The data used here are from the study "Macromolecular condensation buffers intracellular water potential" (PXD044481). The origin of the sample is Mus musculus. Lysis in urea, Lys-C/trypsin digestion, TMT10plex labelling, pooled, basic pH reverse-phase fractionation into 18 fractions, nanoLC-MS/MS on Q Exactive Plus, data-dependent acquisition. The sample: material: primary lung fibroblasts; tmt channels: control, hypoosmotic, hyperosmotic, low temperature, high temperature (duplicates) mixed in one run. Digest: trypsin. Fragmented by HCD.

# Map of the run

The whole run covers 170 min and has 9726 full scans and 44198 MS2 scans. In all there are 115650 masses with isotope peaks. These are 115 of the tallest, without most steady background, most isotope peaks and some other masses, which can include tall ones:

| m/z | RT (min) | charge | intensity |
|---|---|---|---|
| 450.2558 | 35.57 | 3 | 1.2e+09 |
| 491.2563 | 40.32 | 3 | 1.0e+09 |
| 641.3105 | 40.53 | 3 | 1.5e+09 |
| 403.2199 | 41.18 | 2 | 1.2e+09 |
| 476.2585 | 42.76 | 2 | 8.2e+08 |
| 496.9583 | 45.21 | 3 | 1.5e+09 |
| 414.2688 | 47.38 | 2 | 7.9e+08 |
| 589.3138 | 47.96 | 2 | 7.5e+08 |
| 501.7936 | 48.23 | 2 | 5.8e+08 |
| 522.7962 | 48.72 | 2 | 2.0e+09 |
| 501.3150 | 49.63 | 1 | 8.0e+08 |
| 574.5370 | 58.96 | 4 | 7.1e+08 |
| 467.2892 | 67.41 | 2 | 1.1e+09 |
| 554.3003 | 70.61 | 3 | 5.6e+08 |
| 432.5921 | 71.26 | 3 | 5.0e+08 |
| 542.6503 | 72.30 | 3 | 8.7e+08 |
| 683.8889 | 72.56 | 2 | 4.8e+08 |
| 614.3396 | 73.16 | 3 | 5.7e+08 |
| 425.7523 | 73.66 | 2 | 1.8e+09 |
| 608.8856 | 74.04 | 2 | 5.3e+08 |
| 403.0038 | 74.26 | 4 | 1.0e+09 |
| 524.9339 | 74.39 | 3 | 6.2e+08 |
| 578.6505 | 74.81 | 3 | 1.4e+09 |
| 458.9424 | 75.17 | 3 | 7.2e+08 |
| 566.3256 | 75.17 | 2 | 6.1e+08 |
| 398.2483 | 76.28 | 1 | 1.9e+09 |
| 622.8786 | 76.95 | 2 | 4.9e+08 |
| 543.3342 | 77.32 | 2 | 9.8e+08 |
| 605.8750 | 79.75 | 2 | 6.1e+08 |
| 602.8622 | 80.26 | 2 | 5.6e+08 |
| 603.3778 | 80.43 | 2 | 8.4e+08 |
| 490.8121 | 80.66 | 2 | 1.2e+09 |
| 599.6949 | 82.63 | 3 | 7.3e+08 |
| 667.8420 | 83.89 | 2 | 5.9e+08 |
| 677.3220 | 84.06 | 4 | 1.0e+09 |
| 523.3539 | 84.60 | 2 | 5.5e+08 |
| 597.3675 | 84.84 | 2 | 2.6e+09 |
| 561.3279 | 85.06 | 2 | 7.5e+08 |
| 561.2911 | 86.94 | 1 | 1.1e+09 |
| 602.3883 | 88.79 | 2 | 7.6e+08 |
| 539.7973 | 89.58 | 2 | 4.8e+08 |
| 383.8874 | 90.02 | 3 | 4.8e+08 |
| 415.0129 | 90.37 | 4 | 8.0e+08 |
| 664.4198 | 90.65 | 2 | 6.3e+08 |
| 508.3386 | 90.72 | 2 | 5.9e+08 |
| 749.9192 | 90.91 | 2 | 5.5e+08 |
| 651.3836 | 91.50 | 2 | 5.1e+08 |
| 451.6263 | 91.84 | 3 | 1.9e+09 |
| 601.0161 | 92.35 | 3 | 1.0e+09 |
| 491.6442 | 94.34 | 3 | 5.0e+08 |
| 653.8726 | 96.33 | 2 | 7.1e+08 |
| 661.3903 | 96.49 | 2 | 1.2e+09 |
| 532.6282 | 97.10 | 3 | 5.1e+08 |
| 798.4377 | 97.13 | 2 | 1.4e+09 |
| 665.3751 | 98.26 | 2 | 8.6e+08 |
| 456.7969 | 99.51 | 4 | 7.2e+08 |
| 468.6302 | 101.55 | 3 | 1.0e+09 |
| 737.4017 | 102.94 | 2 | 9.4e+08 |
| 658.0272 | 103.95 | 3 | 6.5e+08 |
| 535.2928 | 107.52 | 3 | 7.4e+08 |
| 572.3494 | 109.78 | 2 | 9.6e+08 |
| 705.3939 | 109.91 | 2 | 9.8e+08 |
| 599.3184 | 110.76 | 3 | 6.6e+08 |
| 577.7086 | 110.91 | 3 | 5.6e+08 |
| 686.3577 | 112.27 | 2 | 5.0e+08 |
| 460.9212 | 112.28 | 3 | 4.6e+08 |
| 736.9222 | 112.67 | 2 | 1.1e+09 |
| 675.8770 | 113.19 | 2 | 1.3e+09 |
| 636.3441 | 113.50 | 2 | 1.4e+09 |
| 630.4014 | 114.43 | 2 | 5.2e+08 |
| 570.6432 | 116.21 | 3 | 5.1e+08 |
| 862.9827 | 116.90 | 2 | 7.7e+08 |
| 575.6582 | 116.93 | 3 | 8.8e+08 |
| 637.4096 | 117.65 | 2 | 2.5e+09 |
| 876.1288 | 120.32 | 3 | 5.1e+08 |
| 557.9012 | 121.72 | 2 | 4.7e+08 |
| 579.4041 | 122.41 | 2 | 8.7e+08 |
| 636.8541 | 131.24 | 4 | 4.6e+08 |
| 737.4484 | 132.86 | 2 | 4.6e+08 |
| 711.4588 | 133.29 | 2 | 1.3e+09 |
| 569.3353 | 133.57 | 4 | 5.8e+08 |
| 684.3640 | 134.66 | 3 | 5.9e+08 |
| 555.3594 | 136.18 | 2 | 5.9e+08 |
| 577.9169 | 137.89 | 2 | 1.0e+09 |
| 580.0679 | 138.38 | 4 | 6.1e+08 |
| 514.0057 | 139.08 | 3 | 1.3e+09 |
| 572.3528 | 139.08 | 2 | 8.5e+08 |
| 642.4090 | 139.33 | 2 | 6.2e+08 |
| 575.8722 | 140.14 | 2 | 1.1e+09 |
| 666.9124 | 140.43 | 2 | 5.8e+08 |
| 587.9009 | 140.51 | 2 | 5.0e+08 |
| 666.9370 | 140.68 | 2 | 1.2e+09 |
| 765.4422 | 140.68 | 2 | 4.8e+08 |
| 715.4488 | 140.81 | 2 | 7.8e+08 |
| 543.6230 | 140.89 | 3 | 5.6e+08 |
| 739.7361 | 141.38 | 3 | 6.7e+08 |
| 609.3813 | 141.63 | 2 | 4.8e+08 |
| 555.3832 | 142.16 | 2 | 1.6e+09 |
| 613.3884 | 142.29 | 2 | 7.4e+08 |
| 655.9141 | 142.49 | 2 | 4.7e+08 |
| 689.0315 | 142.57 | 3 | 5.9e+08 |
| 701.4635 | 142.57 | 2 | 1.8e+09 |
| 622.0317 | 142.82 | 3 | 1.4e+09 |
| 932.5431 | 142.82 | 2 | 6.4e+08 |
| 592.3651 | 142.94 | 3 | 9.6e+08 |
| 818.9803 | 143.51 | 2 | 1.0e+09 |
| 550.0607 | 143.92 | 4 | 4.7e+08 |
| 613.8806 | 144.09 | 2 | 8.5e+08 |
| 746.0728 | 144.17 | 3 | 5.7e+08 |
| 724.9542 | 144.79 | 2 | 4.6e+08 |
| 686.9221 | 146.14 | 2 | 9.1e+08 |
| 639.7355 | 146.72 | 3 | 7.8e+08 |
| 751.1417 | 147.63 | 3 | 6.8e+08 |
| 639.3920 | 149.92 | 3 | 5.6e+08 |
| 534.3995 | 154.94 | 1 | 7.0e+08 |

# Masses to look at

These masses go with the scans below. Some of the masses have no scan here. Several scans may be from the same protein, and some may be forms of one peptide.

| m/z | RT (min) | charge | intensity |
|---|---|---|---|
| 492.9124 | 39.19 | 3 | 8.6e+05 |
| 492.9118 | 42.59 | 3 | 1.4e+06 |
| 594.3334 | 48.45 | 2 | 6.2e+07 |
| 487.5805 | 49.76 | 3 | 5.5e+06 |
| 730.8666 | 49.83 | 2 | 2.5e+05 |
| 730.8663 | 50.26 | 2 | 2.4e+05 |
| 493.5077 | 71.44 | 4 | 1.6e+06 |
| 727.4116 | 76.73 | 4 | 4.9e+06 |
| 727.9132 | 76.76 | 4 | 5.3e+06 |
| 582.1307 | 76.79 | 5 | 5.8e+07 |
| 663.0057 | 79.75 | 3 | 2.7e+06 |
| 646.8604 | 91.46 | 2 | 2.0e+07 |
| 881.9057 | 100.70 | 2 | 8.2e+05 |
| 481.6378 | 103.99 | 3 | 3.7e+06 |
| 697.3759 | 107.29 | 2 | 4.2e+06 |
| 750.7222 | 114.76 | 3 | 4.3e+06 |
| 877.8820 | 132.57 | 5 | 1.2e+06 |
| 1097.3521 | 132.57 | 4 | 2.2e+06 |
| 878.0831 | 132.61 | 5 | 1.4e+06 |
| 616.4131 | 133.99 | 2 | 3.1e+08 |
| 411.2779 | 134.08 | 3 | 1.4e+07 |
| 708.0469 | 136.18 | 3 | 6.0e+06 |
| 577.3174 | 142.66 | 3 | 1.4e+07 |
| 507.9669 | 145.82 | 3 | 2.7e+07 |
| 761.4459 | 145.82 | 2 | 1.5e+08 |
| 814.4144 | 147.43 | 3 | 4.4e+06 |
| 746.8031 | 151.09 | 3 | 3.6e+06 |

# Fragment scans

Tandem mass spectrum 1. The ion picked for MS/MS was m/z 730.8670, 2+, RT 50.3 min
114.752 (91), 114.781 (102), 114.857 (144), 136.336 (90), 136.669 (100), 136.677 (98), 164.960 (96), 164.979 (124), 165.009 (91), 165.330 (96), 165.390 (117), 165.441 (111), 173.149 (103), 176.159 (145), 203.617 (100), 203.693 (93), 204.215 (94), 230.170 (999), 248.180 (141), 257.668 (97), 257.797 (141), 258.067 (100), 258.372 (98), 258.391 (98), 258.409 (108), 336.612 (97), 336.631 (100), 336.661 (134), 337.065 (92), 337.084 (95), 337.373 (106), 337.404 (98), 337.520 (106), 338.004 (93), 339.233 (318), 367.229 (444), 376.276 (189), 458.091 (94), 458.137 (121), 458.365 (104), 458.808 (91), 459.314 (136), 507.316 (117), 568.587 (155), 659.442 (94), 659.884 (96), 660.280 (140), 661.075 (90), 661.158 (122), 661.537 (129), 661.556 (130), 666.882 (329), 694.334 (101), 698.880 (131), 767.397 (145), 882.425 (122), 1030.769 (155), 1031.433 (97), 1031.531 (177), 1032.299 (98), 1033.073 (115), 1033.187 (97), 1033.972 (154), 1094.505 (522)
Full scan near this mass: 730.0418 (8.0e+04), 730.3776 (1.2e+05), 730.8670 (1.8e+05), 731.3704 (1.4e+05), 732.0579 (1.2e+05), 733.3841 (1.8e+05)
Assigned peaks: 376.28 (y1), 507.32 (y2), 767.40 (y4), 882.43 (y5), 1094.51 (y7), 367.23 (b1), 694.33 (b4), 339.23 (a1), 230.17 (whole tag)
Suggested sequence: [TMT6plex]-HPDDEMMK[TMT6plex] (98%)

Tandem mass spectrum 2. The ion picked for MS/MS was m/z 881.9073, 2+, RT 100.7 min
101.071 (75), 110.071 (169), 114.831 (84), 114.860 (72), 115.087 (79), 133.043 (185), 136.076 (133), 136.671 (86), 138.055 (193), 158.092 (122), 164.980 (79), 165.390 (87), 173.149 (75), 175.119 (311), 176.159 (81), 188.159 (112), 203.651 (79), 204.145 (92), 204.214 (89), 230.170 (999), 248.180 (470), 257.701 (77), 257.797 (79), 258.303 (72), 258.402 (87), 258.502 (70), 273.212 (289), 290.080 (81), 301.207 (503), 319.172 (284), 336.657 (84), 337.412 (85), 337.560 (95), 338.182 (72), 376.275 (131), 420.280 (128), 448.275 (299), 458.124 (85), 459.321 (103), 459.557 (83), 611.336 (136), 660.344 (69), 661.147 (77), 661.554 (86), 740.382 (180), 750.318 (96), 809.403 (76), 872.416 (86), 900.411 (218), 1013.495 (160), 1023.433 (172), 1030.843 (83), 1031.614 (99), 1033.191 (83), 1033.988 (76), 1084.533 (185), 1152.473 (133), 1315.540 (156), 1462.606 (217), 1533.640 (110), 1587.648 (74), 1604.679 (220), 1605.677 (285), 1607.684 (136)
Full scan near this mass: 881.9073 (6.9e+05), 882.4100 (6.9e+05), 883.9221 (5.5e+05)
Assigned peaks: 175.12 (y1), 319.17 (y3), 750.32 (y7), 1023.43 (y9), 1152.47 (y10), 1315.54 (y11), 1462.61 (y12), 301.21 (b1), 448.28 (b2), 611.34 (b3), 740.38 (b4), 900.41 (b5), 1013.50 (b6), 1084.53 (b7), 158.09 (y1-NH3), 273.21 (a1), 420.28 (a2), 872.42 (a5), 133.04 (imm C(cam)), 136.08 (imm Y), 230.17 (whole tag)
Suggested sequence: [TMT6plex]-AFYEC[Carbamidomethyl]LAAC[Carbamidomethyl]EGSR (99%)

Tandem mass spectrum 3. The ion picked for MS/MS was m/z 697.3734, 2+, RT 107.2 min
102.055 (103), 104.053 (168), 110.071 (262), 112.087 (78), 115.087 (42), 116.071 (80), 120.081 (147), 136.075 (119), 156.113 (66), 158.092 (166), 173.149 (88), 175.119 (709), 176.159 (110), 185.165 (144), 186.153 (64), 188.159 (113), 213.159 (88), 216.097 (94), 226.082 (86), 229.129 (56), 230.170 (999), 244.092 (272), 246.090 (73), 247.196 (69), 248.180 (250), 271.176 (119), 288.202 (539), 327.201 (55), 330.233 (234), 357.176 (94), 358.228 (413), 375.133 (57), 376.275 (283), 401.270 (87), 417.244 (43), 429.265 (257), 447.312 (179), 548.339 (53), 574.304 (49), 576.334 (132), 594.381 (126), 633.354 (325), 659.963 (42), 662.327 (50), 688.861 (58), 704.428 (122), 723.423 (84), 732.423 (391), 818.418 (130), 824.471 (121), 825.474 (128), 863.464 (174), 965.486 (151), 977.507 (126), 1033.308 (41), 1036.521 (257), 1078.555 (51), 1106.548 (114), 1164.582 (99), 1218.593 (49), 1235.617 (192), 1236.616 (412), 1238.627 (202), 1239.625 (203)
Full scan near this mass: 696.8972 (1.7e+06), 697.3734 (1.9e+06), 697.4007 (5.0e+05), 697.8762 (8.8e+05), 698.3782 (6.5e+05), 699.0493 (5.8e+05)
Assigned peaks: 175.12 (y1), 288.20 (y2), 417.24 (y3), 662.33 (y5), 818.42 (y7), 965.49 (y8), 1036.52 (y9), 358.23 (b1), 429.27 (b2), 576.33 (b3), 633.35 (b4), 732.42 (b5), 863.46 (b6), 977.51 (b7), 1106.55 (b8), 158.09 (y1-NH3), 271.18 (y2-NH3), 330.23 (a1), 401.27 (a2), 548.34 (a3), 704.43 (a5), 1078.56 (a8), 688.86 (prec-NH3 2+), 216.10 (internal-NE-CO), 226.08 (internal-NE-H2O), 244.09 (internal-NE), 246.09 (internal-MN), 357.18 (internal-NEL), 375.13 (internal-MNE), 102.06 (imm E), 104.05 (imm M), 112.09 (imm R-NH3), 120.08 (imm F), 230.17 (whole tag)
Suggested sequence: [TMT6plex]-QAFGVMNELR (99%)

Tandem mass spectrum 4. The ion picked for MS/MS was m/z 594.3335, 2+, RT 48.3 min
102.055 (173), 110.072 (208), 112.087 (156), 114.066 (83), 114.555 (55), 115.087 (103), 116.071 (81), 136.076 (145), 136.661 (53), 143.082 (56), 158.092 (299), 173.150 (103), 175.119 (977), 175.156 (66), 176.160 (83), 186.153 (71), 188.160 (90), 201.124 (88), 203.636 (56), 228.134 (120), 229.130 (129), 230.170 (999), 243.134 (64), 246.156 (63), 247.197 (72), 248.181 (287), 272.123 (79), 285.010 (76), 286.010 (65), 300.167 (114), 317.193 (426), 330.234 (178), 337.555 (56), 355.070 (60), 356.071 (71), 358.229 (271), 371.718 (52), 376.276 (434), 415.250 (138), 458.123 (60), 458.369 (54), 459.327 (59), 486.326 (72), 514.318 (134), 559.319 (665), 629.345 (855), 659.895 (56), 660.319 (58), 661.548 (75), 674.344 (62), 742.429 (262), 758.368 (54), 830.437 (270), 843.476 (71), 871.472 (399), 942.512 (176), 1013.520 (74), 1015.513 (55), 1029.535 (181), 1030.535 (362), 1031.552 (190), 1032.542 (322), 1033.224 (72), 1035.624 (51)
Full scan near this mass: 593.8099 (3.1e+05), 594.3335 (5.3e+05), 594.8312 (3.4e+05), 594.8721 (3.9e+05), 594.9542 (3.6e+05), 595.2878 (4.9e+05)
Assigned peaks: 175.12 (y1), 246.16 (y2), 317.19 (y3), 559.32 (y5), 674.34 (y6), 830.44 (y8), 358.23 (b1), 415.25 (b2), 514.32 (b3), 629.35 (b4), 742.43 (b5), 871.47 (b6), 942.51 (b7), 158.09 (y1-NH3), 229.13 (y2-NH3), 300.17 (y3-NH3), 330.23 (a1), 486.33 (a3), 843.48 (a6), 115.09 (internal-AA-CO), 143.08 (internal-AA), 243.13 (internal-IE), 272.12 (internal-GVD), 102.06 (imm E), 112.09 (imm R-NH3), 230.17 (whole tag)
Suggested sequence: [TMT6plex]-QGVDIEAAR (99%)

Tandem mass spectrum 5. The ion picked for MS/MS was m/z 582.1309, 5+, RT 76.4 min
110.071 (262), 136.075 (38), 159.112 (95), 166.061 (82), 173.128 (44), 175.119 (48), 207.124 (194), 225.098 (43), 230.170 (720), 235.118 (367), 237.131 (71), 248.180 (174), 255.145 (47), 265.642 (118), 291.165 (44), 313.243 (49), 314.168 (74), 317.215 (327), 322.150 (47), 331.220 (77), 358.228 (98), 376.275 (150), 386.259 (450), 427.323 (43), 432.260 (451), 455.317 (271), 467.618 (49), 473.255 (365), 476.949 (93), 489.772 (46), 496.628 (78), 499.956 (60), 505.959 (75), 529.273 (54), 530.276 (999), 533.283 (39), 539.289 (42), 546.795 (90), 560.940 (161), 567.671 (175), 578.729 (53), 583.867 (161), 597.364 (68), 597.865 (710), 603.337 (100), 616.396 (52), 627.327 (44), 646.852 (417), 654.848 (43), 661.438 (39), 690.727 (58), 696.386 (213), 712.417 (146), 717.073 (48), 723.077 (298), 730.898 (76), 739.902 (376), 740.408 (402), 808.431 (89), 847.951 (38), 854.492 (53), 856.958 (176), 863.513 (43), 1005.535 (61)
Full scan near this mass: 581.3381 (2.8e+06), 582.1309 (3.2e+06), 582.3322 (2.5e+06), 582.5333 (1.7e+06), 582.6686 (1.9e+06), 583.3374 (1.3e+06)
Assigned peaks: 376.28 (y1), 317.22 (y3 2+), 863.51 (y5), 432.26 (y5 2+), 489.77 (y6 2+), 546.80 (y7 2+), 603.34 (y8 2+), 646.85 (y9 2+), 696.39 (y10 2+), 739.90 (y11 2+), 808.43 (y12 2+), 539.29 (y12 3+), 856.96 (y13 2+), 690.73 (y14 3+), 723.08 (y15 3+), 358.23 (b1), 473.26 (b2), 530.28 (b3), 627.33 (b4), 740.41 (b5), 597.87 (b7 2+), 476.95 (b9 3+), 505.96 (b10 3+), 616.40 (y3-NH3), 730.90 (y11-H2O 2+), 847.95 (y13-H2O 2+), 712.42 (a5), 578.73 (prec-NH3 5+), 207.12 (internal-PH-CO), 225.10 (internal-HS), 235.12 (internal-PH), 322.15 (internal-PHS), 427.32 (internal-PK[TMT6plex]-CO), 455.32 (internal-PK[TMT6plex]), 110.07 (imm H), 230.17 (whole tag)
Suggested sequence: [TMT6plex]-QDGPLPK[TMT6plex]PHSVSLNDTETRK[TMT6plex] (99%)

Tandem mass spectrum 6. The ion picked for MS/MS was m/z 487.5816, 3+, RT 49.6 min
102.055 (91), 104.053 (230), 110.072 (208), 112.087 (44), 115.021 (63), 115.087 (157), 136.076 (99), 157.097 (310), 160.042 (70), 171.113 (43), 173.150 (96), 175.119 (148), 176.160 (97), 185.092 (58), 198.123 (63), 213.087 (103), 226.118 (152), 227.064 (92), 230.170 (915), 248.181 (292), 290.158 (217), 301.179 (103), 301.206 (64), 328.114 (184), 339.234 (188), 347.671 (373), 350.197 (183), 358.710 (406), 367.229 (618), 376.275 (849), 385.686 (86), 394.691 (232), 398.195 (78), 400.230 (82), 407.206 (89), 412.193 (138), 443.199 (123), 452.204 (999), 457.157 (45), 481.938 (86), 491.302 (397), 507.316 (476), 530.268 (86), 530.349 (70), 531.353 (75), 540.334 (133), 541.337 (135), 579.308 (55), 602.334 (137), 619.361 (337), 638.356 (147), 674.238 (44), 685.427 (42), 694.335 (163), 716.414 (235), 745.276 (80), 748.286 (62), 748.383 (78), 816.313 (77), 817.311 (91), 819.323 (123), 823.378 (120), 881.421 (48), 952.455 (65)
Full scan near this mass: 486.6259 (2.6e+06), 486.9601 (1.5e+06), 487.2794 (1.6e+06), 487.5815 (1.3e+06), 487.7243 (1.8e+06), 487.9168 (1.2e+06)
The same neutral mass as scan 1, in a different charge state. Shared peaks include that scan's b1, b4, y1 and y2.
Assigned peaks: 376.28 (y1), 507.32 (y2), 638.36 (y3), 367.23 (b1), 579.31 (b3), 290.16 (b3 2+), 694.34 (b4), 347.67 (b4 2+), 823.38 (b5), 412.19 (b5 2+), 339.23 (a1), 328.11 (internal-PDD), 457.16 (internal-PDDE), 102.06 (imm E), 104.05 (imm M), 110.07 (imm H), 230.17 (whole tag)
Suggested sequence: [TMT6plex]-HPDDEMMK[TMT6plex] (99%)

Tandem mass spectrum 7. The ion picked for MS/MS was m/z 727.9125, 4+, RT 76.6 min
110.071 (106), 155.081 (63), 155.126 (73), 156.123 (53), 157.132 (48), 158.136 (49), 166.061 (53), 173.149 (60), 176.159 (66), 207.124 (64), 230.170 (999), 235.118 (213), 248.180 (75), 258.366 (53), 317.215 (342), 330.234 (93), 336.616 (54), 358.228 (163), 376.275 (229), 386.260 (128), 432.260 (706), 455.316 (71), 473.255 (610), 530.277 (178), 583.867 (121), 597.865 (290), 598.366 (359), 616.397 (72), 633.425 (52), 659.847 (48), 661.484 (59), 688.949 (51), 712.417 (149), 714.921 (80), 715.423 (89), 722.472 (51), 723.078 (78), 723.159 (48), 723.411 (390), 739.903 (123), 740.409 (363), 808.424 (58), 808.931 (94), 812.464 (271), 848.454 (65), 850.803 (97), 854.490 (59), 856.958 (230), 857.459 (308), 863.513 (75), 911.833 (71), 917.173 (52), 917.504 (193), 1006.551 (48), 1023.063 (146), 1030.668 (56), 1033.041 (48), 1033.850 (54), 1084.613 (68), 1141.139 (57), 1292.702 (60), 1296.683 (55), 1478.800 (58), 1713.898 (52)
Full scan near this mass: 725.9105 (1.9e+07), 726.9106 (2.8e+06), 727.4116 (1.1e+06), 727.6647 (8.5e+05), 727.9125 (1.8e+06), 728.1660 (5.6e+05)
Assigned peaks: 376.28 (y1), 633.43 (y3), 317.22 (y3 2+), 863.51 (y5), 432.26 (y5 2+), 1292.70 (y9), 1478.80 (y11), 739.90 (y11 2+), 856.96 (y13 2+), 723.08 (y15 3+), 358.23 (b1), 473.26 (b2), 530.28 (b3), 740.41 (b5), 597.87 (b7 2+), 714.92 (b9 2+), 616.40 (y3-NH3), 330.23 (a1), 712.42 (a5), 723.16 (prec-NH3 4+), 155.08 (internal-GP), 207.12 (internal-PH-CO), 235.12 (internal-PH), 455.32 (internal-PK[TMT6plex]), 110.07 (imm H), 230.17 (whole tag), 598.37 (b7 2+ 13C), 715.42 (b9 2+ 13C), 723.41 (prec-NH3 4+ 13C), 857.46 (y13 2+ 13C)
Suggested sequence: [TMT6plex]-QDGPLPK[TMT6plex]PHSVSLNDTETRK[TMT6plex] at M+2 (99%)

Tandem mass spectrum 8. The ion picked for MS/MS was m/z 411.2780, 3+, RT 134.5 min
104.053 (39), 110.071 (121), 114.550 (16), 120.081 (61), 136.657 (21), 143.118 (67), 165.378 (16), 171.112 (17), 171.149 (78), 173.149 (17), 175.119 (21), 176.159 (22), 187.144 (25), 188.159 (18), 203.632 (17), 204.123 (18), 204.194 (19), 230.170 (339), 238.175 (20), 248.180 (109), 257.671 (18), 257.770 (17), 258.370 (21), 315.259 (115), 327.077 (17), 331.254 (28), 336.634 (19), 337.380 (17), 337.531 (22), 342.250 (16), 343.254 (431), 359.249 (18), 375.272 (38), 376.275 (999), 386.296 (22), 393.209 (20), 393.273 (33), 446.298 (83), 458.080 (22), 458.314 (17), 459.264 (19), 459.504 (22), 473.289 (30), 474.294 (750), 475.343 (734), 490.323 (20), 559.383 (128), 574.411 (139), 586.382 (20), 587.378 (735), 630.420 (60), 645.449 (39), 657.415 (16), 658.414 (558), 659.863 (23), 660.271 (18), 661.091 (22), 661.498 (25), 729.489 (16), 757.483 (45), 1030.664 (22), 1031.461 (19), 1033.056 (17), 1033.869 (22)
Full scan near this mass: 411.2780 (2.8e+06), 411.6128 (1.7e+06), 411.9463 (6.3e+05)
Assigned peaks: 376.28 (y1), 475.34 (y2), 238.18 (y2 2+), 574.41 (y3), 645.45 (y4), 343.25 (b1), 474.29 (b2), 587.38 (b3), 658.41 (b4), 757.48 (b5), 359.25 (y1-NH3), 458.31 (y2-NH3), 315.26 (a1), 446.30 (a2), 559.38 (a3), 630.42 (a4), 729.49 (a5), 143.12 (internal-AV-CO), 171.11 (internal-AV), 104.05 (imm M), 230.17 (whole tag)
Suggested sequence: [TMT6plex]-LMLAVVK[TMT6plex] (99%)

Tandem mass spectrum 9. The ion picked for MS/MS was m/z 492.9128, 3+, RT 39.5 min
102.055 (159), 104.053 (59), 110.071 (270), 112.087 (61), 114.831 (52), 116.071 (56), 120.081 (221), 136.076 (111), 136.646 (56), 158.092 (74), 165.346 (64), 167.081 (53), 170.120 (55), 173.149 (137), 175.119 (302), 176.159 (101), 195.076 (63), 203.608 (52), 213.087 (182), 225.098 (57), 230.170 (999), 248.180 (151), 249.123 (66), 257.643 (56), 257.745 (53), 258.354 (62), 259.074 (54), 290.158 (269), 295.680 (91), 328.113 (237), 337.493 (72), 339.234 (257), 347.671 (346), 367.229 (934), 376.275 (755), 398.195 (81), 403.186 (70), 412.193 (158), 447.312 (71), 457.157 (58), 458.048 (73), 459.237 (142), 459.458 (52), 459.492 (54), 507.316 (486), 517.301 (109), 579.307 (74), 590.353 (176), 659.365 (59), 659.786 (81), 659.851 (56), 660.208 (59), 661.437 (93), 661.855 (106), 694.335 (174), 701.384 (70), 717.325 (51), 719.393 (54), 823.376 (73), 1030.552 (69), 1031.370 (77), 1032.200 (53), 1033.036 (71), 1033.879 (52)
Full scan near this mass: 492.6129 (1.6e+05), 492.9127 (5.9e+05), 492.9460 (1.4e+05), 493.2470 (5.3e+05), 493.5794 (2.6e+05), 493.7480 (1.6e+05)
Compared with scan 6, this peptide measures about 15.99 Da heavier. Shared peaks include scan 6's b3, b3 2+, b4, b4 2+, b5, b5 2+, y1 and y2.
Assigned peaks: 376.28 (y1), 507.32 (y2), 367.23 (b1), 579.31 (b3), 290.16 (b3 2+), 694.34 (b4), 347.67 (b4 2+), 823.38 (b5), 412.19 (b5 2+), 590.35 (y3-CH4SO), 719.39 (y4-CH4SO), 403.19 (b5-H2O 2+), 339.23 (a1), 213.09 (internal-PD), 328.11 (internal-PDD), 457.16 (internal-PDDE), 102.06 (imm E), 104.05 (imm M), 110.07 (imm H), 230.17 (whole tag)
Suggested sequence: [TMT6plex]-HPDDEM[Oxidation]MK[TMT6plex] (98%)

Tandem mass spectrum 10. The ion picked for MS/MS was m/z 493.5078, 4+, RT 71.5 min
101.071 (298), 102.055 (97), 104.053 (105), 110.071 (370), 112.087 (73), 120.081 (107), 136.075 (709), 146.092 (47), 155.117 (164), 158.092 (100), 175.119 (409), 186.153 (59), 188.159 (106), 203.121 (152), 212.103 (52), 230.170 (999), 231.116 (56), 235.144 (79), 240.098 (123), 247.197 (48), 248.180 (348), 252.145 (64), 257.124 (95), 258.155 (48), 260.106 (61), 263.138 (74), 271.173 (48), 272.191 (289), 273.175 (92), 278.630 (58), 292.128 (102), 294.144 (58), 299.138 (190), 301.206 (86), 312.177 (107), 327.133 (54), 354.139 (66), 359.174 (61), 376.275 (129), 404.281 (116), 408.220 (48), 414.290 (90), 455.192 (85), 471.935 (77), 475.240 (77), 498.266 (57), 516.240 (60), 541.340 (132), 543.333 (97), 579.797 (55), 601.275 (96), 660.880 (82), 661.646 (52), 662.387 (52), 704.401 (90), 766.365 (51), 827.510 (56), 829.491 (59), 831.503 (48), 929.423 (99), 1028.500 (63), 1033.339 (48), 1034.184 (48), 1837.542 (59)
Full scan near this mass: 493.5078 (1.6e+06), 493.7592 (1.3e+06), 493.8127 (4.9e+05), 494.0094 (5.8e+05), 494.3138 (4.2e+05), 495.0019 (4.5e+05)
Assigned peaks: 175.12 (y1), 312.18 (y2), 475.24 (y3), 766.37 (y5), 929.42 (y6), 1028.50 (y7), 158.09 (y1-NH3), 455.19 (internal-YYQ), 101.07 (imm Q), 104.05 (imm M), 110.07 (imm H), 112.09 (imm R-NH3), 136.08 (imm Y), 230.17 (whole tag)
Suggested sequence: [TMT6plex]-VMQQNLVYYQYHR (98%)

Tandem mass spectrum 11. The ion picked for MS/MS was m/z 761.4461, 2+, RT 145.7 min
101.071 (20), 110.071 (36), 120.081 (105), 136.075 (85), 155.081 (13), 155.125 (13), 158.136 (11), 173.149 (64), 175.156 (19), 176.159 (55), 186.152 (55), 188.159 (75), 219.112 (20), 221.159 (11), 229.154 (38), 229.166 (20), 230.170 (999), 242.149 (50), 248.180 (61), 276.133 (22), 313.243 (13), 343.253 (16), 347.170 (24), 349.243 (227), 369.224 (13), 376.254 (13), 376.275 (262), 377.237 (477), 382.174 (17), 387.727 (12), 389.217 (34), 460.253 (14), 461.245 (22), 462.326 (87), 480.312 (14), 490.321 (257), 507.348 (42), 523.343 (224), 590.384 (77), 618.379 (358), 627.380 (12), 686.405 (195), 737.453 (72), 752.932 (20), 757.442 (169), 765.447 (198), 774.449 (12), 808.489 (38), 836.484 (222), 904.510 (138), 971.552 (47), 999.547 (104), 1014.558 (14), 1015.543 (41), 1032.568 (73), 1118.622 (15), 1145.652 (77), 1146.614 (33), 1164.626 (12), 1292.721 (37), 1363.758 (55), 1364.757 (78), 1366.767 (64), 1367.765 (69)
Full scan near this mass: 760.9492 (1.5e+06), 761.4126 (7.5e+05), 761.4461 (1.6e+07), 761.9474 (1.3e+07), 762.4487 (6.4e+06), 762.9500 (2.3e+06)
Assigned peaks: 376.28 (y1), 523.34 (y2), 686.41 (y3), 757.44 (y4), 904.51 (y5), 1032.57 (y6), 1145.65 (y7), 377.24 (b1), 490.32 (b2), 618.38 (b3), 765.45 (b4), 836.48 (b5), 999.55 (b6), 1146.61 (b7), 1015.54 (y6-NH3), 349.24 (a1), 462.33 (a2), 590.38 (a3), 737.45 (a4), 808.49 (a5), 971.55 (a6), 1118.62 (a7), 752.93 (prec-NH3 2+), 219.11 (internal-FA), 242.15 (internal-LQ), 276.13 (internal-QF), 347.17 (internal-QFA), 382.17 (internal-FAY), 389.22 (internal-LQF), 460.25 (internal-LQFA), 101.07 (imm Q), 120.08 (imm F), 136.08 (imm Y), 230.17 (whole tag)
Suggested sequence: [TMT6plex]-FLQFAYFK[TMT6plex] (99%)

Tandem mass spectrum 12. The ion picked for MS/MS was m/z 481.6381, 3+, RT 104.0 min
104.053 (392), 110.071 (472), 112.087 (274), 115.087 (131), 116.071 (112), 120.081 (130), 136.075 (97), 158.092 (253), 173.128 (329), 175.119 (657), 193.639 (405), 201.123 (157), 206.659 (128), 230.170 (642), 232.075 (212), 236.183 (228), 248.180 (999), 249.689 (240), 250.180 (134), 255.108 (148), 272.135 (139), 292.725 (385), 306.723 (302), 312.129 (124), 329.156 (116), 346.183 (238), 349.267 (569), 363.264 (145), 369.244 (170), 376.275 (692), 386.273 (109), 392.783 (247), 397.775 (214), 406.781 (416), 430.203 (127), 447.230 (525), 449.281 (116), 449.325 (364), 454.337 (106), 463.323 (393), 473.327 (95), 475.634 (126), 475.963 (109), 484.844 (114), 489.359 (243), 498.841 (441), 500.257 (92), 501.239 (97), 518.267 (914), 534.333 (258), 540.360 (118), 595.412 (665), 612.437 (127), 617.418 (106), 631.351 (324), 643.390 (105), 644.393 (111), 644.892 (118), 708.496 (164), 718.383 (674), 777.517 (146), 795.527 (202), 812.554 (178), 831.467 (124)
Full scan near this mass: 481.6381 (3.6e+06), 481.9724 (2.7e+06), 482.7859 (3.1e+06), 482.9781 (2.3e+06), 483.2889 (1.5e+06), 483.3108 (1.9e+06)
Assigned peaks: 175.12 (y1), 346.18 (y3), 447.23 (y4), 518.27 (y5), 631.35 (y6), 718.38 (y7), 831.47 (y8), 386.27 (b1), 193.64 (b1 2+), 250.18 (b2 2+), 612.44 (b3), 306.72 (b3 2+), 363.26 (b4 2+), 812.55 (b5), 406.78 (b5 2+), 463.32 (b6 2+), 498.84 (b7 2+), 158.09 (y1-NH3), 272.14 (y2-NH3), 329.16 (y3-NH3), 430.20 (y4-NH3), 500.26 (y5-H2O), 501.24 (y5-NH3), 595.41 (b3-NH3), 708.50 (b4-NH3), 795.53 (b5-NH3), 397.78 (b5-H2O 2+), 540.36 (b8-H2O 2+), 475.63 (prec-H2O 3+), 475.96 (prec-NH3 3+), 173.13 (internal-IS-CO), 201.12 (internal-IS), 112.09 (imm R-NH3), 230.17 (whole tag)
Suggested sequence: [TMT6plex]-RILISLATGNR (99%)

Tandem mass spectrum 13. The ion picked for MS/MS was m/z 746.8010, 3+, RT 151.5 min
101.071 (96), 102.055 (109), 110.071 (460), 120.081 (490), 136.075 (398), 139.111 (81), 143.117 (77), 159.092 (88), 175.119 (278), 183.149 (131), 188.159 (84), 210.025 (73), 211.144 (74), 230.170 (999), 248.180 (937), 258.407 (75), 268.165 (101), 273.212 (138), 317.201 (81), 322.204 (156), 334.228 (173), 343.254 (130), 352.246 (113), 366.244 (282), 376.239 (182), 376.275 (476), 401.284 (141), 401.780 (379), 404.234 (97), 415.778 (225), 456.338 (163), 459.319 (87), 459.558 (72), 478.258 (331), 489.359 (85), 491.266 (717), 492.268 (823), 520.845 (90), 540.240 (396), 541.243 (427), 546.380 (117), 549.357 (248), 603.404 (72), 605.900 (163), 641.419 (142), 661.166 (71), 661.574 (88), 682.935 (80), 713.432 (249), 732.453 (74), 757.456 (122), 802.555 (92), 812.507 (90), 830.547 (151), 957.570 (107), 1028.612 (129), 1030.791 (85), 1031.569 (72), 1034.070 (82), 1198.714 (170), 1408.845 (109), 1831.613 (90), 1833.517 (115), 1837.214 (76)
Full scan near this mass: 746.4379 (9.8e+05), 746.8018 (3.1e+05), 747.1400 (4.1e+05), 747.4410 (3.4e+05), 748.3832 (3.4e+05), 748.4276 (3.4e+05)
Assigned peaks: 175.12 (y1), 401.28 (y3), 757.46 (y6), 957.57 (y8), 1028.61 (y9), 1198.71 (y11), 1408.85 (y13), 366.24 (b3 2+), 830.55 (b4), 415.78 (b4 2+), 520.85 (b6 2+), 549.36 (b7 2+), 605.90 (b8 2+), 641.42 (b9 2+), 682.94 (b10-H2O 2+), 802.56 (a4), 101.07 (imm Q), 230.17 (whole tag)
Suggested sequence: [TMT6plex]-K[TMT6plex]GSVPLGLATVLQDLLR (99%)

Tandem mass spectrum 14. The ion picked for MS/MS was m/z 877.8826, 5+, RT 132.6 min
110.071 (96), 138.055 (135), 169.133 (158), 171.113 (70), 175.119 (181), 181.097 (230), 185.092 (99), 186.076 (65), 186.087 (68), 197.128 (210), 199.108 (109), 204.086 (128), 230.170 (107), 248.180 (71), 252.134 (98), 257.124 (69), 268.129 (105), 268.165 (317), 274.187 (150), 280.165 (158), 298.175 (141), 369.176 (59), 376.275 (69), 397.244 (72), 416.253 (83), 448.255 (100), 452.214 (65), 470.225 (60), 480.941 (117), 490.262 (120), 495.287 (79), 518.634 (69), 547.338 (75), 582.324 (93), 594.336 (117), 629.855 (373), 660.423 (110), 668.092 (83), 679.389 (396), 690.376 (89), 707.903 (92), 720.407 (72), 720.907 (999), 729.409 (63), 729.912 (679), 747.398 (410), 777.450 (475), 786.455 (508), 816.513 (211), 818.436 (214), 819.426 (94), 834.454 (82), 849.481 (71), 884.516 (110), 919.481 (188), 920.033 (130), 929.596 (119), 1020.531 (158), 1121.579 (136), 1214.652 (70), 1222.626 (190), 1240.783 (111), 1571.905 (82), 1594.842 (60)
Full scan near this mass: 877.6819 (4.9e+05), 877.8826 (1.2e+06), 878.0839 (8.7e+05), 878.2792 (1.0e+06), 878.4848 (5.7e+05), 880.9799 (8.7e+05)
Assigned peaks: 175.12 (y1), 274.19 (y2), 490.26 (y4), 690.38 (y6), 747.40 (y7), 818.44 (y8), 919.48 (y9), 1020.53 (y10), 1121.58 (y11), 1222.63 (y12), 416.25 (b3 2+), 495.29 (b5 2+), 594.34 (b7 2+), 629.86 (b8 2+), 679.39 (b9 2+), 729.91 (b10 2+), 1571.91 (b11), 786.46 (b11 2+), 884.52 (b13 2+), 920.03 (b14 2+), 720.91 (b10-H2O 2+), 777.45 (b11-H2O 2+), 169.13 (internal-PV-CO), 171.11 (internal-AV), 181.10 (internal-PT-H2O), 185.09 (internal-PS), 186.09 (internal-NA), 197.13 (internal-PV), 199.11 (internal-PT), 257.12 (internal-NAA), 268.17 (internal-PVA), 280.17 (internal-PTV-H2O), 298.18 (internal-PTV), 397.24 (internal-PTVV), 582.32 (internal-PTVVNA), 230.17 (whole tag)
Suggested sequence: [TMT6plex]-EK[TMT6plex]DSAPTAVTIPVAPTVVNAAAPSTTTLTTTTAGTVSEVR at M+1 (85%)

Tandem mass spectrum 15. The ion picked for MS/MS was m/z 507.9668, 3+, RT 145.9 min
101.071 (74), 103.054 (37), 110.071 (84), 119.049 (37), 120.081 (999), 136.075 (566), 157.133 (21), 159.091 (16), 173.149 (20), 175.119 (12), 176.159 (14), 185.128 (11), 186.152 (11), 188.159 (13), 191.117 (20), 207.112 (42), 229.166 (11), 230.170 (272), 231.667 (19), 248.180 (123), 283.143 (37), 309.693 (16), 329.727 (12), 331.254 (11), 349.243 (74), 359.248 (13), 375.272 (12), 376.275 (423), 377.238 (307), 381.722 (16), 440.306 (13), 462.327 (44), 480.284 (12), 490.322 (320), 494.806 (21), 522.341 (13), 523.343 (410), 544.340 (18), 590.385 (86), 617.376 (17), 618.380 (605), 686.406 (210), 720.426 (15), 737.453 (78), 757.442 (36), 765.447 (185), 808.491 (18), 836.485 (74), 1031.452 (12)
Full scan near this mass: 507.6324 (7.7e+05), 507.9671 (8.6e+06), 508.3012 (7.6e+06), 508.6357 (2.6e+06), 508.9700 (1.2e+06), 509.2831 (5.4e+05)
Same neutral mass as scan 11, at another charge and at about the same time. Recurring here: scan 11's b2, b3, b4, b5, y1, y2, y3 and y4.
Assigned peaks: 376.28 (y1), 523.34 (y2), 686.41 (y3), 757.44 (y4), 377.24 (b1), 490.32 (b2), 618.38 (b3), 765.45 (b4), 836.49 (b5), 359.25 (y1-NH3), 349.24 (a1), 462.33 (a2), 590.39 (a3), 737.45 (a4), 808.49 (a5), 101.07 (imm Q), 120.08 (imm F), 136.08 (imm Y), 230.17 (whole tag)
Suggested sequence: [TMT6plex]-FLQFAYFK[TMT6plex] (99%)

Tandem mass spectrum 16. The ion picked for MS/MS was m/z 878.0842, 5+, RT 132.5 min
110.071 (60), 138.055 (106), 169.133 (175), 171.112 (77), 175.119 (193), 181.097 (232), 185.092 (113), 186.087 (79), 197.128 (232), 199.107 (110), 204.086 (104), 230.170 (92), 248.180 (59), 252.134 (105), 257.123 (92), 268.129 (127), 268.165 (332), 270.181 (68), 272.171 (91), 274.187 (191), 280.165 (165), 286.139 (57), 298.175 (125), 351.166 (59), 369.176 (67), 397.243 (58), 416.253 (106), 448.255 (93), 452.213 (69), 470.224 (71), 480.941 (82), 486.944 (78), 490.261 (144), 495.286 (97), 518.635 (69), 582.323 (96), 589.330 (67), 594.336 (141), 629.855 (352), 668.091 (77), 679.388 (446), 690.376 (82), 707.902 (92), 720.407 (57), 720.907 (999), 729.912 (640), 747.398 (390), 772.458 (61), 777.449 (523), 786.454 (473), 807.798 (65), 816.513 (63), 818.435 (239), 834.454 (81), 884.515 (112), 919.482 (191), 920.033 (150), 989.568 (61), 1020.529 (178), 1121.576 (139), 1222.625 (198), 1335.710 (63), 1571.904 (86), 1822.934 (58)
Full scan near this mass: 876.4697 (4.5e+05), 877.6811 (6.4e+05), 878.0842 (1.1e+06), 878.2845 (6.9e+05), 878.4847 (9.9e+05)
Assigned peaks: 175.12 (y1), 274.19 (y2), 490.26 (y4), 589.33 (y5), 690.38 (y6), 747.40 (y7), 818.44 (y8), 919.48 (y9), 1020.53 (y10), 1121.58 (y11), 1222.63 (y12), 1335.71 (y13), 1822.93 (y18), 416.25 (b3 2+), 989.57 (b5), 495.29 (b5 2+), 594.34 (b7 2+), 629.86 (b8 2+), 679.39 (b9 2+), 729.91 (b10 2+), 1571.90 (b11), 786.45 (b11 2+), 884.52 (b13 2+), 920.03 (b14 2+), 720.91 (b10-H2O 2+), 777.45 (b11-H2O 2+), 169.13 (internal-PV-CO), 171.11 (internal-AV), 181.10 (internal-PT-H2O), 185.09 (internal-PS), 186.09 (internal-NA), 197.13 (internal-PV), 199.11 (internal-PT), 257.12 (internal-NAA), 268.13 (internal-PST-H2O), 268.17 (internal-PVA), 280.17 (internal-PTV-H2O), 286.14 (internal-PST), 298.18 (internal-PTV), 397.24 (internal-PTVV), 582.32 (internal-PTVVNA), 230.17 (whole tag)
Suggested sequence: [TMT6plex]-EK[TMT6plex]DSAPTAVTIPVAPTVVNAAAPSTTTLTTTTAGTVSEVR at M+2 (95%)

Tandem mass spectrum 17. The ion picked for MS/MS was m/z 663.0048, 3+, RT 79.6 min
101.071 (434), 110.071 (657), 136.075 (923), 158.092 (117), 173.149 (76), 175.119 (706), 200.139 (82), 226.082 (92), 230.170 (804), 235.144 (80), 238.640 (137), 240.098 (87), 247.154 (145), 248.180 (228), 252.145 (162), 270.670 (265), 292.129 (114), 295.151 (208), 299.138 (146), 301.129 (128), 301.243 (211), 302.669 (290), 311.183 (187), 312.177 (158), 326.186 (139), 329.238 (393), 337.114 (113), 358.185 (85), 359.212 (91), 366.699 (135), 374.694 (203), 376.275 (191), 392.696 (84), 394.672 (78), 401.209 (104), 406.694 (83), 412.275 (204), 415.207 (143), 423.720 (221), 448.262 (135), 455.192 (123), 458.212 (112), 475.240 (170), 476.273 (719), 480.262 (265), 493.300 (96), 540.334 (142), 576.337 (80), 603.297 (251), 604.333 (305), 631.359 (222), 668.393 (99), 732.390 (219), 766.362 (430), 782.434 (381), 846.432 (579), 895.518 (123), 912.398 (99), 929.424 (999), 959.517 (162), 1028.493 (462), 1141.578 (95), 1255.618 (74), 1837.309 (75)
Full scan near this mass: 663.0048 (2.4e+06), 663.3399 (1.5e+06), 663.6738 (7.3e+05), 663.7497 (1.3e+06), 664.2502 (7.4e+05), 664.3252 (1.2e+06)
Relative to scan 10, the neutral mass is about 15.99 Da heavier. Recurring here: scan 10's y1, y2, y3, y5, y6 and y7.
Assigned peaks: 175.12 (y1), 312.18 (y2), 475.24 (y3), 603.30 (y4), 766.36 (y5), 929.42 (y6), 1028.49 (y7), 1141.58 (y8), 1255.62 (y9), 329.24 (b1), 476.27 (b2), 604.33 (b3), 732.39 (b4), 846.43 (b5), 959.52 (b6), 158.09 (y1-NH3), 295.15 (y2-NH3), 458.21 (y3-NH3), 912.40 (y6-NH3), 412.28 (b2-CH4SO), 540.33 (b3-CH4SO), 668.39 (b4-CH4SO), 782.43 (b5-CH4SO), 895.52 (b6-CH4SO), 301.24 (a1), 576.34 (a3), 292.13 (internal-YQ), 301.13 (internal-YH), 455.19 (internal-YYQ), 101.07 (imm Q), 110.07 (imm H), 136.08 (imm Y), 230.17 (whole tag)
Suggested sequence: [TMT6plex]-VM[Oxidation]QQNLVYYQYHR (99%)

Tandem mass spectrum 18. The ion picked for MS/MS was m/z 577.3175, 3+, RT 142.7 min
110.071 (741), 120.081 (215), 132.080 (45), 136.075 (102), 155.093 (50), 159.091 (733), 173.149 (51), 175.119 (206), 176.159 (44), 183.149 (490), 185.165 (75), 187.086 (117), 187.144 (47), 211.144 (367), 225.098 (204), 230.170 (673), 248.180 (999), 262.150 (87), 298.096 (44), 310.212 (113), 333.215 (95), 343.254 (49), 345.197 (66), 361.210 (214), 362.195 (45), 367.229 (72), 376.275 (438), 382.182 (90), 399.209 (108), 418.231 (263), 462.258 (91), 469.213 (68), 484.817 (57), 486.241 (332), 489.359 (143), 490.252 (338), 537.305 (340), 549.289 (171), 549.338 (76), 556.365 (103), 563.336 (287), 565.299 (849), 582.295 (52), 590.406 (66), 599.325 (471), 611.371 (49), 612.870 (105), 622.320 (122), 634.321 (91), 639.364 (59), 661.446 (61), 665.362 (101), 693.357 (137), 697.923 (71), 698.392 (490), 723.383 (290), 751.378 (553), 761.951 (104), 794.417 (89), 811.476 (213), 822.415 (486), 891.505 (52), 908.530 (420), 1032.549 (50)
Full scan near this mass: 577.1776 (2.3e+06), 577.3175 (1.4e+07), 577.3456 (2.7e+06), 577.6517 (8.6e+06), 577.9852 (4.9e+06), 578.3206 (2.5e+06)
Assigned peaks: 175.12 (y1), 262.15 (y2), 399.21 (y3), 486.24 (y4), 599.33 (y5), 698.39 (y6), 811.48 (y7), 908.53 (y8), 361.21 (b1), 418.23 (b2), 565.30 (b3), 751.38 (b4), 822.42 (b5), 1032.55 (b7), 382.18 (y3-NH3), 469.21 (y4-NH3), 582.30 (y5-NH3), 891.51 (y8-NH3), 333.22 (a1), 537.31 (a3), 723.38 (a4), 794.42 (a5), 183.15 (internal-PL-CO), 211.14 (internal-PL), 225.10 (internal-SH), 310.21 (internal-PLV), 110.07 (imm H), 120.08 (imm F), 159.09 (imm W), 230.17 (whole tag)
Suggested sequence: [TMT6plex]-MGFWAPLVLSHSR (99%)

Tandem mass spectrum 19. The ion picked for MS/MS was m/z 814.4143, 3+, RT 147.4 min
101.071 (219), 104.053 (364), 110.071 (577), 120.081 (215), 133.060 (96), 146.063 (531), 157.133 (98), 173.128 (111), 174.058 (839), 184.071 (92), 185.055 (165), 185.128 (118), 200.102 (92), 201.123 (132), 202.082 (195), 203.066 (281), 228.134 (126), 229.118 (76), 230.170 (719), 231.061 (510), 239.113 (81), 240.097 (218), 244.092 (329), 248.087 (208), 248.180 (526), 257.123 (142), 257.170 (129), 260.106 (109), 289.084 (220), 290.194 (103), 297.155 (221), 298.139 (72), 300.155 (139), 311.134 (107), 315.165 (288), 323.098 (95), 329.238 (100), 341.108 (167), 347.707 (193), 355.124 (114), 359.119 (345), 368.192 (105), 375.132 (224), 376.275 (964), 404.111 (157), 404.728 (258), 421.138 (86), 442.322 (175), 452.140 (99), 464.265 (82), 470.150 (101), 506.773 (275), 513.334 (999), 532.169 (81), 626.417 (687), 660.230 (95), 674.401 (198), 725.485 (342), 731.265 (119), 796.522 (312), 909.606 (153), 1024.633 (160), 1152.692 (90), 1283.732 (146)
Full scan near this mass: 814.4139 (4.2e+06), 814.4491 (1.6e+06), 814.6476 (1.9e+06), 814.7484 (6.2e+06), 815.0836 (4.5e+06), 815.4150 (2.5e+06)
Assigned peaks: 376.28 (y1), 513.33 (y2), 257.17 (y2 2+), 626.42 (y3), 725.49 (y4), 796.52 (y5), 909.61 (y6), 1024.63 (y7), 1152.69 (y8), 1283.73 (y9), 174.06 (b1), 289.08 (b2), 404.11 (b3), 532.17 (b4), 660.23 (b5), 731.27 (b6), 146.06 (a1), 157.13 (internal-AL-CO), 173.13 (internal-SI-CO), 184.07 (internal-NS-H2O), 185.13 (internal-AL), 200.10 (internal-QA), 201.12 (internal-SI), 202.08 (internal-NS), 203.07 (internal-DD-CO), 228.13 (internal-LN), 229.12 (internal-DL), 231.06 (internal-DD), 244.09 (internal-DQ), 257.12 (internal-QQ), 260.11 (internal-MQ), 297.16 (internal-LNS-H2O), 300.16 (internal-DLA), 315.17 (internal-LNS), 359.12 (internal-DDQ), 375.13 (internal-MQD), 101.07 (imm Q), 104.05 (imm M), 110.07 (imm H), 230.17 (whole tag)
Suggested sequence: [Acetyl]-MDDQQALNSIMQDLAVLHK[TMT6plex] (99%)

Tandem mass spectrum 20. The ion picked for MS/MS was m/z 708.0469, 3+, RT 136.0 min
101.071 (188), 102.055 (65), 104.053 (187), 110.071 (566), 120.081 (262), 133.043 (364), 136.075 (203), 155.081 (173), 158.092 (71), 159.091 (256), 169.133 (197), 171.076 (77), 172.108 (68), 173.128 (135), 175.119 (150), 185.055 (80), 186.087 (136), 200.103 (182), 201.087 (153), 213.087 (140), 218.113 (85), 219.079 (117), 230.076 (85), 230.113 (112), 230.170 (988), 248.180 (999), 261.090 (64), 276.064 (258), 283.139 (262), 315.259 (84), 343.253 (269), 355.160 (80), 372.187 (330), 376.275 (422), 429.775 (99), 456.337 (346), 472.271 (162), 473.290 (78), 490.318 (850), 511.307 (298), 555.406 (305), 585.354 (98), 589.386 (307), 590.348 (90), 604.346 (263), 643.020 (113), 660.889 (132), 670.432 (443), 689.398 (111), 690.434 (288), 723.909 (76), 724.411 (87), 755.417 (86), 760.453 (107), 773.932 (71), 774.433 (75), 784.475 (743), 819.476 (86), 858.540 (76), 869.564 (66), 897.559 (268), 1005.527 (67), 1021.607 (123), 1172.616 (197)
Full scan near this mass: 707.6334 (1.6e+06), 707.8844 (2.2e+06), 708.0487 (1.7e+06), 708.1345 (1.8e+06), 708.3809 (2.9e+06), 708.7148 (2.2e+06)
Assigned peaks: 376.28 (y1), 490.32 (y2), 589.39 (y3), 690.43 (y4), 819.48 (y5), 343.25 (b1), 456.34 (b2), 555.41 (b3), 670.43 (b4), 784.48 (b5), 897.56 (b6), 1172.62 (b8), 473.29 (y2-NH3), 315.26 (a1), 869.56 (a6), 102.06 (imm E), 104.05 (imm M), 133.04 (imm C(cam)), 230.17 (whole tag)
Suggested sequence: [TMT6plex]-ILVDNLC[Carbamidomethyl]DMETVNK[TMT6plex] (99%)

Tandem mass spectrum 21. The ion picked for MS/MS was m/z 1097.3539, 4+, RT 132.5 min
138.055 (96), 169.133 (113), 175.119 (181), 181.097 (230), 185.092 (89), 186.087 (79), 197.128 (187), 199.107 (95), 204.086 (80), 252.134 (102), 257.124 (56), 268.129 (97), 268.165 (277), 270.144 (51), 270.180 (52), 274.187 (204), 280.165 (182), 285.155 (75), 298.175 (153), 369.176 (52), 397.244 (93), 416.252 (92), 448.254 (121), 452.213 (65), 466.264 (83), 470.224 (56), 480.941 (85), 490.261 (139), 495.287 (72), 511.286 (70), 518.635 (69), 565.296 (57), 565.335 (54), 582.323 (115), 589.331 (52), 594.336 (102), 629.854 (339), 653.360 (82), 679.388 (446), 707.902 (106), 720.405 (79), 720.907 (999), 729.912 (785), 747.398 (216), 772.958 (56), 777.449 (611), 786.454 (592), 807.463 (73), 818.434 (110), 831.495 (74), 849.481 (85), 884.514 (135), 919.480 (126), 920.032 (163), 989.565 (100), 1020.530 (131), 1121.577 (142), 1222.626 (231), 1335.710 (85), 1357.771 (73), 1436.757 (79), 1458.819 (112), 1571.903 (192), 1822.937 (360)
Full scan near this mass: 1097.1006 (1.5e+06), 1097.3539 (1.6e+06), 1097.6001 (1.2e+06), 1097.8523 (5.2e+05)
Assigned peaks: 175.12 (y1), 274.19 (y2), 490.26 (y4), 589.33 (y5), 747.40 (y7), 818.43 (y8), 919.48 (y9), 1020.53 (y10), 1121.58 (y11), 1222.63 (y12), 1335.71 (y13), 1436.76 (y14), 1822.94 (y18), 831.50 (b3), 416.25 (b3 2+), 989.57 (b5), 495.29 (b5 2+), 594.34 (b7 2+), 629.85 (b8 2+), 1357.77 (b9), 679.39 (b9 2+), 1458.82 (b10), 729.91 (b10 2+), 1571.90 (b11), 786.45 (b11 2+), 884.51 (b13 2+), 920.03 (b14 2+), 720.91 (b10-H2O 2+), 777.45 (b11-H2O 2+), 169.13 (internal-PV-CO), 181.10 (internal-PT-H2O), 185.09 (internal-PS), 186.09 (internal-NA), 197.13 (internal-PV), 199.11 (internal-PT), 252.13 (internal-APT-H2O), 257.12 (internal-NAA), 268.17 (internal-PVA), 270.14 (internal-APT), 280.17 (internal-PTV-H2O), 285.16 (internal-VNA), 298.18 (internal-PTV), 397.24 (internal-PTVV), 466.26 (internal-PVAPT), 511.29 (internal-PTVVN), 565.34 (internal-PVAPTV), 582.32 (internal-PTVVNA)
Suggested sequence: [TMT6plex]-EK[TMT6plex]DSAPTAVTIPVAPTVVNAAAPSTTTLTTTTAGTVSEVR at M+2 (95%)

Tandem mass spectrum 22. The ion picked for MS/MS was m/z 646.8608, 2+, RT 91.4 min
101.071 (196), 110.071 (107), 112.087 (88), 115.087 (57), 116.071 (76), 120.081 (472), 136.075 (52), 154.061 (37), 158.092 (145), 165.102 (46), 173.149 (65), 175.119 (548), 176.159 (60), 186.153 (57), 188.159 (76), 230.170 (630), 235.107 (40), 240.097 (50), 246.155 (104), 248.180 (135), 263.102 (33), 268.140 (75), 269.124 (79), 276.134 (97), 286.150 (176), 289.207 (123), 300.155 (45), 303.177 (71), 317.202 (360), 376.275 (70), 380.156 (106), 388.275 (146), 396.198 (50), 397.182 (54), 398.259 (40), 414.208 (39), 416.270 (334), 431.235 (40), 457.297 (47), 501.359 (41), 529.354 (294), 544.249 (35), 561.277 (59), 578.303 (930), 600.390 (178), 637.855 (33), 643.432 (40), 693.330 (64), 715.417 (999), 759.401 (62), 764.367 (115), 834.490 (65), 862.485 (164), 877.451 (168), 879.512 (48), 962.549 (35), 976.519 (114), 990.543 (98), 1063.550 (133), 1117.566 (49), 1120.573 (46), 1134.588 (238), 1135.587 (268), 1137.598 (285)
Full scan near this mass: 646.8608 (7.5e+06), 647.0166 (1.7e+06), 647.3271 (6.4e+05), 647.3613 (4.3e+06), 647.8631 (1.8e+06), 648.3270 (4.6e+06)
Assigned peaks: 175.12 (y1), 303.18 (y2), 431.24 (y3), 578.30 (y4), 693.33 (y5), 764.37 (y6), 877.45 (y7), 976.52 (y8), 317.20 (b1), 416.27 (b2), 529.35 (b3), 600.39 (b4), 715.42 (b5), 862.49 (b6), 990.54 (b7), 158.09 (y1-NH3), 286.15 (y2-NH3), 414.21 (y3-NH3), 561.28 (y4-NH3), 398.26 (b2-H2O), 289.21 (a1), 388.28 (a2), 501.36 (a3), 834.49 (a6), 962.55 (a7), 637.86 (prec-H2O 2+), 235.11 (internal-DF-CO), 263.10 (internal-DF), 276.13 (internal-FQ), 300.16 (internal-LAD), 101.07 (imm Q), 112.09 (imm R-NH3), 120.08 (imm F), 230.17 (whole tag)
Suggested sequence: [TMT6plex]-SVLADFQQR (99%)

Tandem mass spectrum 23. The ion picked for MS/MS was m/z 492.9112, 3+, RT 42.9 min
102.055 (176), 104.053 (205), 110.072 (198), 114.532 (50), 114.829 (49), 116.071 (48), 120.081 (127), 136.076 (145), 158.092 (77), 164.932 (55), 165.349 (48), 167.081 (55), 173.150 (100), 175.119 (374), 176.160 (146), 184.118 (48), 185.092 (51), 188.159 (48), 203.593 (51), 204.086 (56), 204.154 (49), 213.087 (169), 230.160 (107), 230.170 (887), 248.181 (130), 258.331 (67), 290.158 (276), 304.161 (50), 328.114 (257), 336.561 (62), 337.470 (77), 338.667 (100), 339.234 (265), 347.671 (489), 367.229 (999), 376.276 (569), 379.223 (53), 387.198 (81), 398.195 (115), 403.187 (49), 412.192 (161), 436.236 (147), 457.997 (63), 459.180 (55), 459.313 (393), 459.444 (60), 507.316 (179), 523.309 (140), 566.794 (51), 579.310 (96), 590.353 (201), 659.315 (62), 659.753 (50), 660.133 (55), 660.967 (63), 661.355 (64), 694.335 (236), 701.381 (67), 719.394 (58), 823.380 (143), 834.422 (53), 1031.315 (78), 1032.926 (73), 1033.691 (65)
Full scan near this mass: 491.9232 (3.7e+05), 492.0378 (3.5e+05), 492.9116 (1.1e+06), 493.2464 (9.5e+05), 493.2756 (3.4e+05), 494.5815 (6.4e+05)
The same precursor as scan 9, but 3 min later. Recurring here: that scan's b3, b3 2+, b4, b4 2+, b5, b5 2+, y1 and y2.
Assigned peaks: 376.28 (y1), 507.32 (y2), 367.23 (b1), 184.12 (b1 2+), 579.31 (b3), 290.16 (b3 2+), 694.34 (b4), 347.67 (b4 2+), 823.38 (b5), 412.19 (b5 2+), 590.35 (y3-CH4SO), 719.39 (y4-CH4SO), 834.42 (y5-CH4SO), 338.67 (b4-H2O 2+), 403.19 (b5-H2O 2+), 339.23 (a1), 185.09 (internal-PD-CO), 213.09 (internal-PD), 328.11 (internal-PDD), 102.06 (imm E), 104.05 (imm M), 110.07 (imm H), 230.17 (whole tag)
Suggested sequence: [TMT6plex]-HPDDEM[Oxidation]MK[TMT6plex] (60%); else [TMT6plex]-HPDDEMM[Oxidation]K[TMT6plex] (40%)
Positional isomers that this scan does not fully resolve.

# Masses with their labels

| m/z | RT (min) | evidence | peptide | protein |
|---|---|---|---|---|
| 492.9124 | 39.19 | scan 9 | [TMT6plex]-HPDDEM[Oxidation]MK[TMT6plex] | Crtap |
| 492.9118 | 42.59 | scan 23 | [TMT6plex]-HPDDEM[Oxidation]MK[TMT6plex] (site uncertain) | Crtap |
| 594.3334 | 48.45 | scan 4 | [TMT6plex]-QGVDIEAAR | Ppp1r12a |
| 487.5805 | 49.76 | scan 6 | [TMT6plex]-HPDDEMMK[TMT6plex] | Crtap |
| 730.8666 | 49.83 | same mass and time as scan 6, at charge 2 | [TMT6plex]-HPDDEMMK[TMT6plex] | Crtap |
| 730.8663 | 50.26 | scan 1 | [TMT6plex]-HPDDEMMK[TMT6plex] | Crtap |
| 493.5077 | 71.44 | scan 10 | [TMT6plex]-VMQQNLVYYQYHR | Crtap |
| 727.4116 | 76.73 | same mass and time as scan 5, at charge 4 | [TMT6plex]-QDGPLPK[TMT6plex]PHSVSLNDTETRK[TMT6plex] | Vapa |
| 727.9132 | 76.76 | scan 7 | [TMT6plex]-QDGPLPK[TMT6plex]PHSVSLNDTETRK[TMT6plex] at M+2 | Vapa |
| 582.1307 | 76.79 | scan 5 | [TMT6plex]-QDGPLPK[TMT6plex]PHSVSLNDTETRK[TMT6plex] | Vapa |
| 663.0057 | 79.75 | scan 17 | [TMT6plex]-VM[Oxidation]QQNLVYYQYHR | Crtap |
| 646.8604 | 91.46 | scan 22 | [TMT6plex]-SVLADFQQR | Crtap |
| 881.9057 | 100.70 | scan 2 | [TMT6plex]-AFYEC[Carbamidomethyl]LAAC[Carbamidomethyl]EGSR | Crtap |
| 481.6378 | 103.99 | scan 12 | [TMT6plex]-RILISLATGNR | Anxa6 |
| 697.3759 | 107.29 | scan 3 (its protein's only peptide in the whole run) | [TMT6plex]-QAFGVMNELR | Keap1 (rests on one peptide) |
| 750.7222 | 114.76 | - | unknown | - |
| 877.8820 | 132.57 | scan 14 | [TMT6plex]-EK[TMT6plex]DSAPTAVTIPVAPTVVNAAAPSTTTLTTTTAGTVSEVR at M+1 | Ppp1r12a |
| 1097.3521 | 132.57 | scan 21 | [TMT6plex]-EK[TMT6plex]DSAPTAVTIPVAPTVVNAAAPSTTTLTTTTAGTVSEVR at M+2 | Ppp1r12a |
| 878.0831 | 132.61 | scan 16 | [TMT6plex]-EK[TMT6plex]DSAPTAVTIPVAPTVVNAAAPSTTTLTTTTAGTVSEVR at M+2 | Ppp1r12a |
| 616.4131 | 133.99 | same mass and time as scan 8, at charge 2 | [TMT6plex]-LMLAVVK[TMT6plex] | Anxa6 |
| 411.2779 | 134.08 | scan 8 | [TMT6plex]-LMLAVVK[TMT6plex] | Anxa6 |
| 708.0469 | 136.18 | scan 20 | [TMT6plex]-ILVDNLC[Carbamidomethyl]DMETVNK[TMT6plex] | Ppp1r12a |
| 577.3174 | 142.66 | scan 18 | [TMT6plex]-MGFWAPLVLSHSR | Chmp7 |
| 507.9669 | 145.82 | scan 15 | [TMT6plex]-FLQFAYFK[TMT6plex] | Crtap |
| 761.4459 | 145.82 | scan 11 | [TMT6plex]-FLQFAYFK[TMT6plex] | Crtap |
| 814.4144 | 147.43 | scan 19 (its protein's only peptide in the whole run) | [Acetyl]-MDDQQALNSIMQDLAVLHK[TMT6plex] | Map3k2 (rests on one peptide) |
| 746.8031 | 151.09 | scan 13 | [TMT6plex]-K[TMT6plex]GSVPLGLATVLQDLLR | Chmp7 |

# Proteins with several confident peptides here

- Scans 1, 2, 6, 9, 10, 11, 15, 17, 22 and 23: 5 peptides of Cartilage-associated protein (Crtap, Q9CYD3). These scans cover residues 136-144, 149-156, 174-181, 238-250 and 329-341 of its 400 residues.
- Scans 4, 14, 16, 20 and 21: 3 peptides of Protein phosphatase 1 regulatory subunit 12A (Ppp1r12a, Q9DBR7). These scans cover residues 162-170, 250-263 and 622-661 of its 1029 residues.
- Scans 8 and 12: 2 peptides of Annexin A6 (Anxa6, P14824). These scans cover residues 241-247 and 499-509 of its 673 residues.
- Scans 13 and 18: 2 peptides of Charged multivesicular body protein 7 (Chmp7, Q8R1T1). These scans cover residues 53-65 and 84-100 of its 451 residues.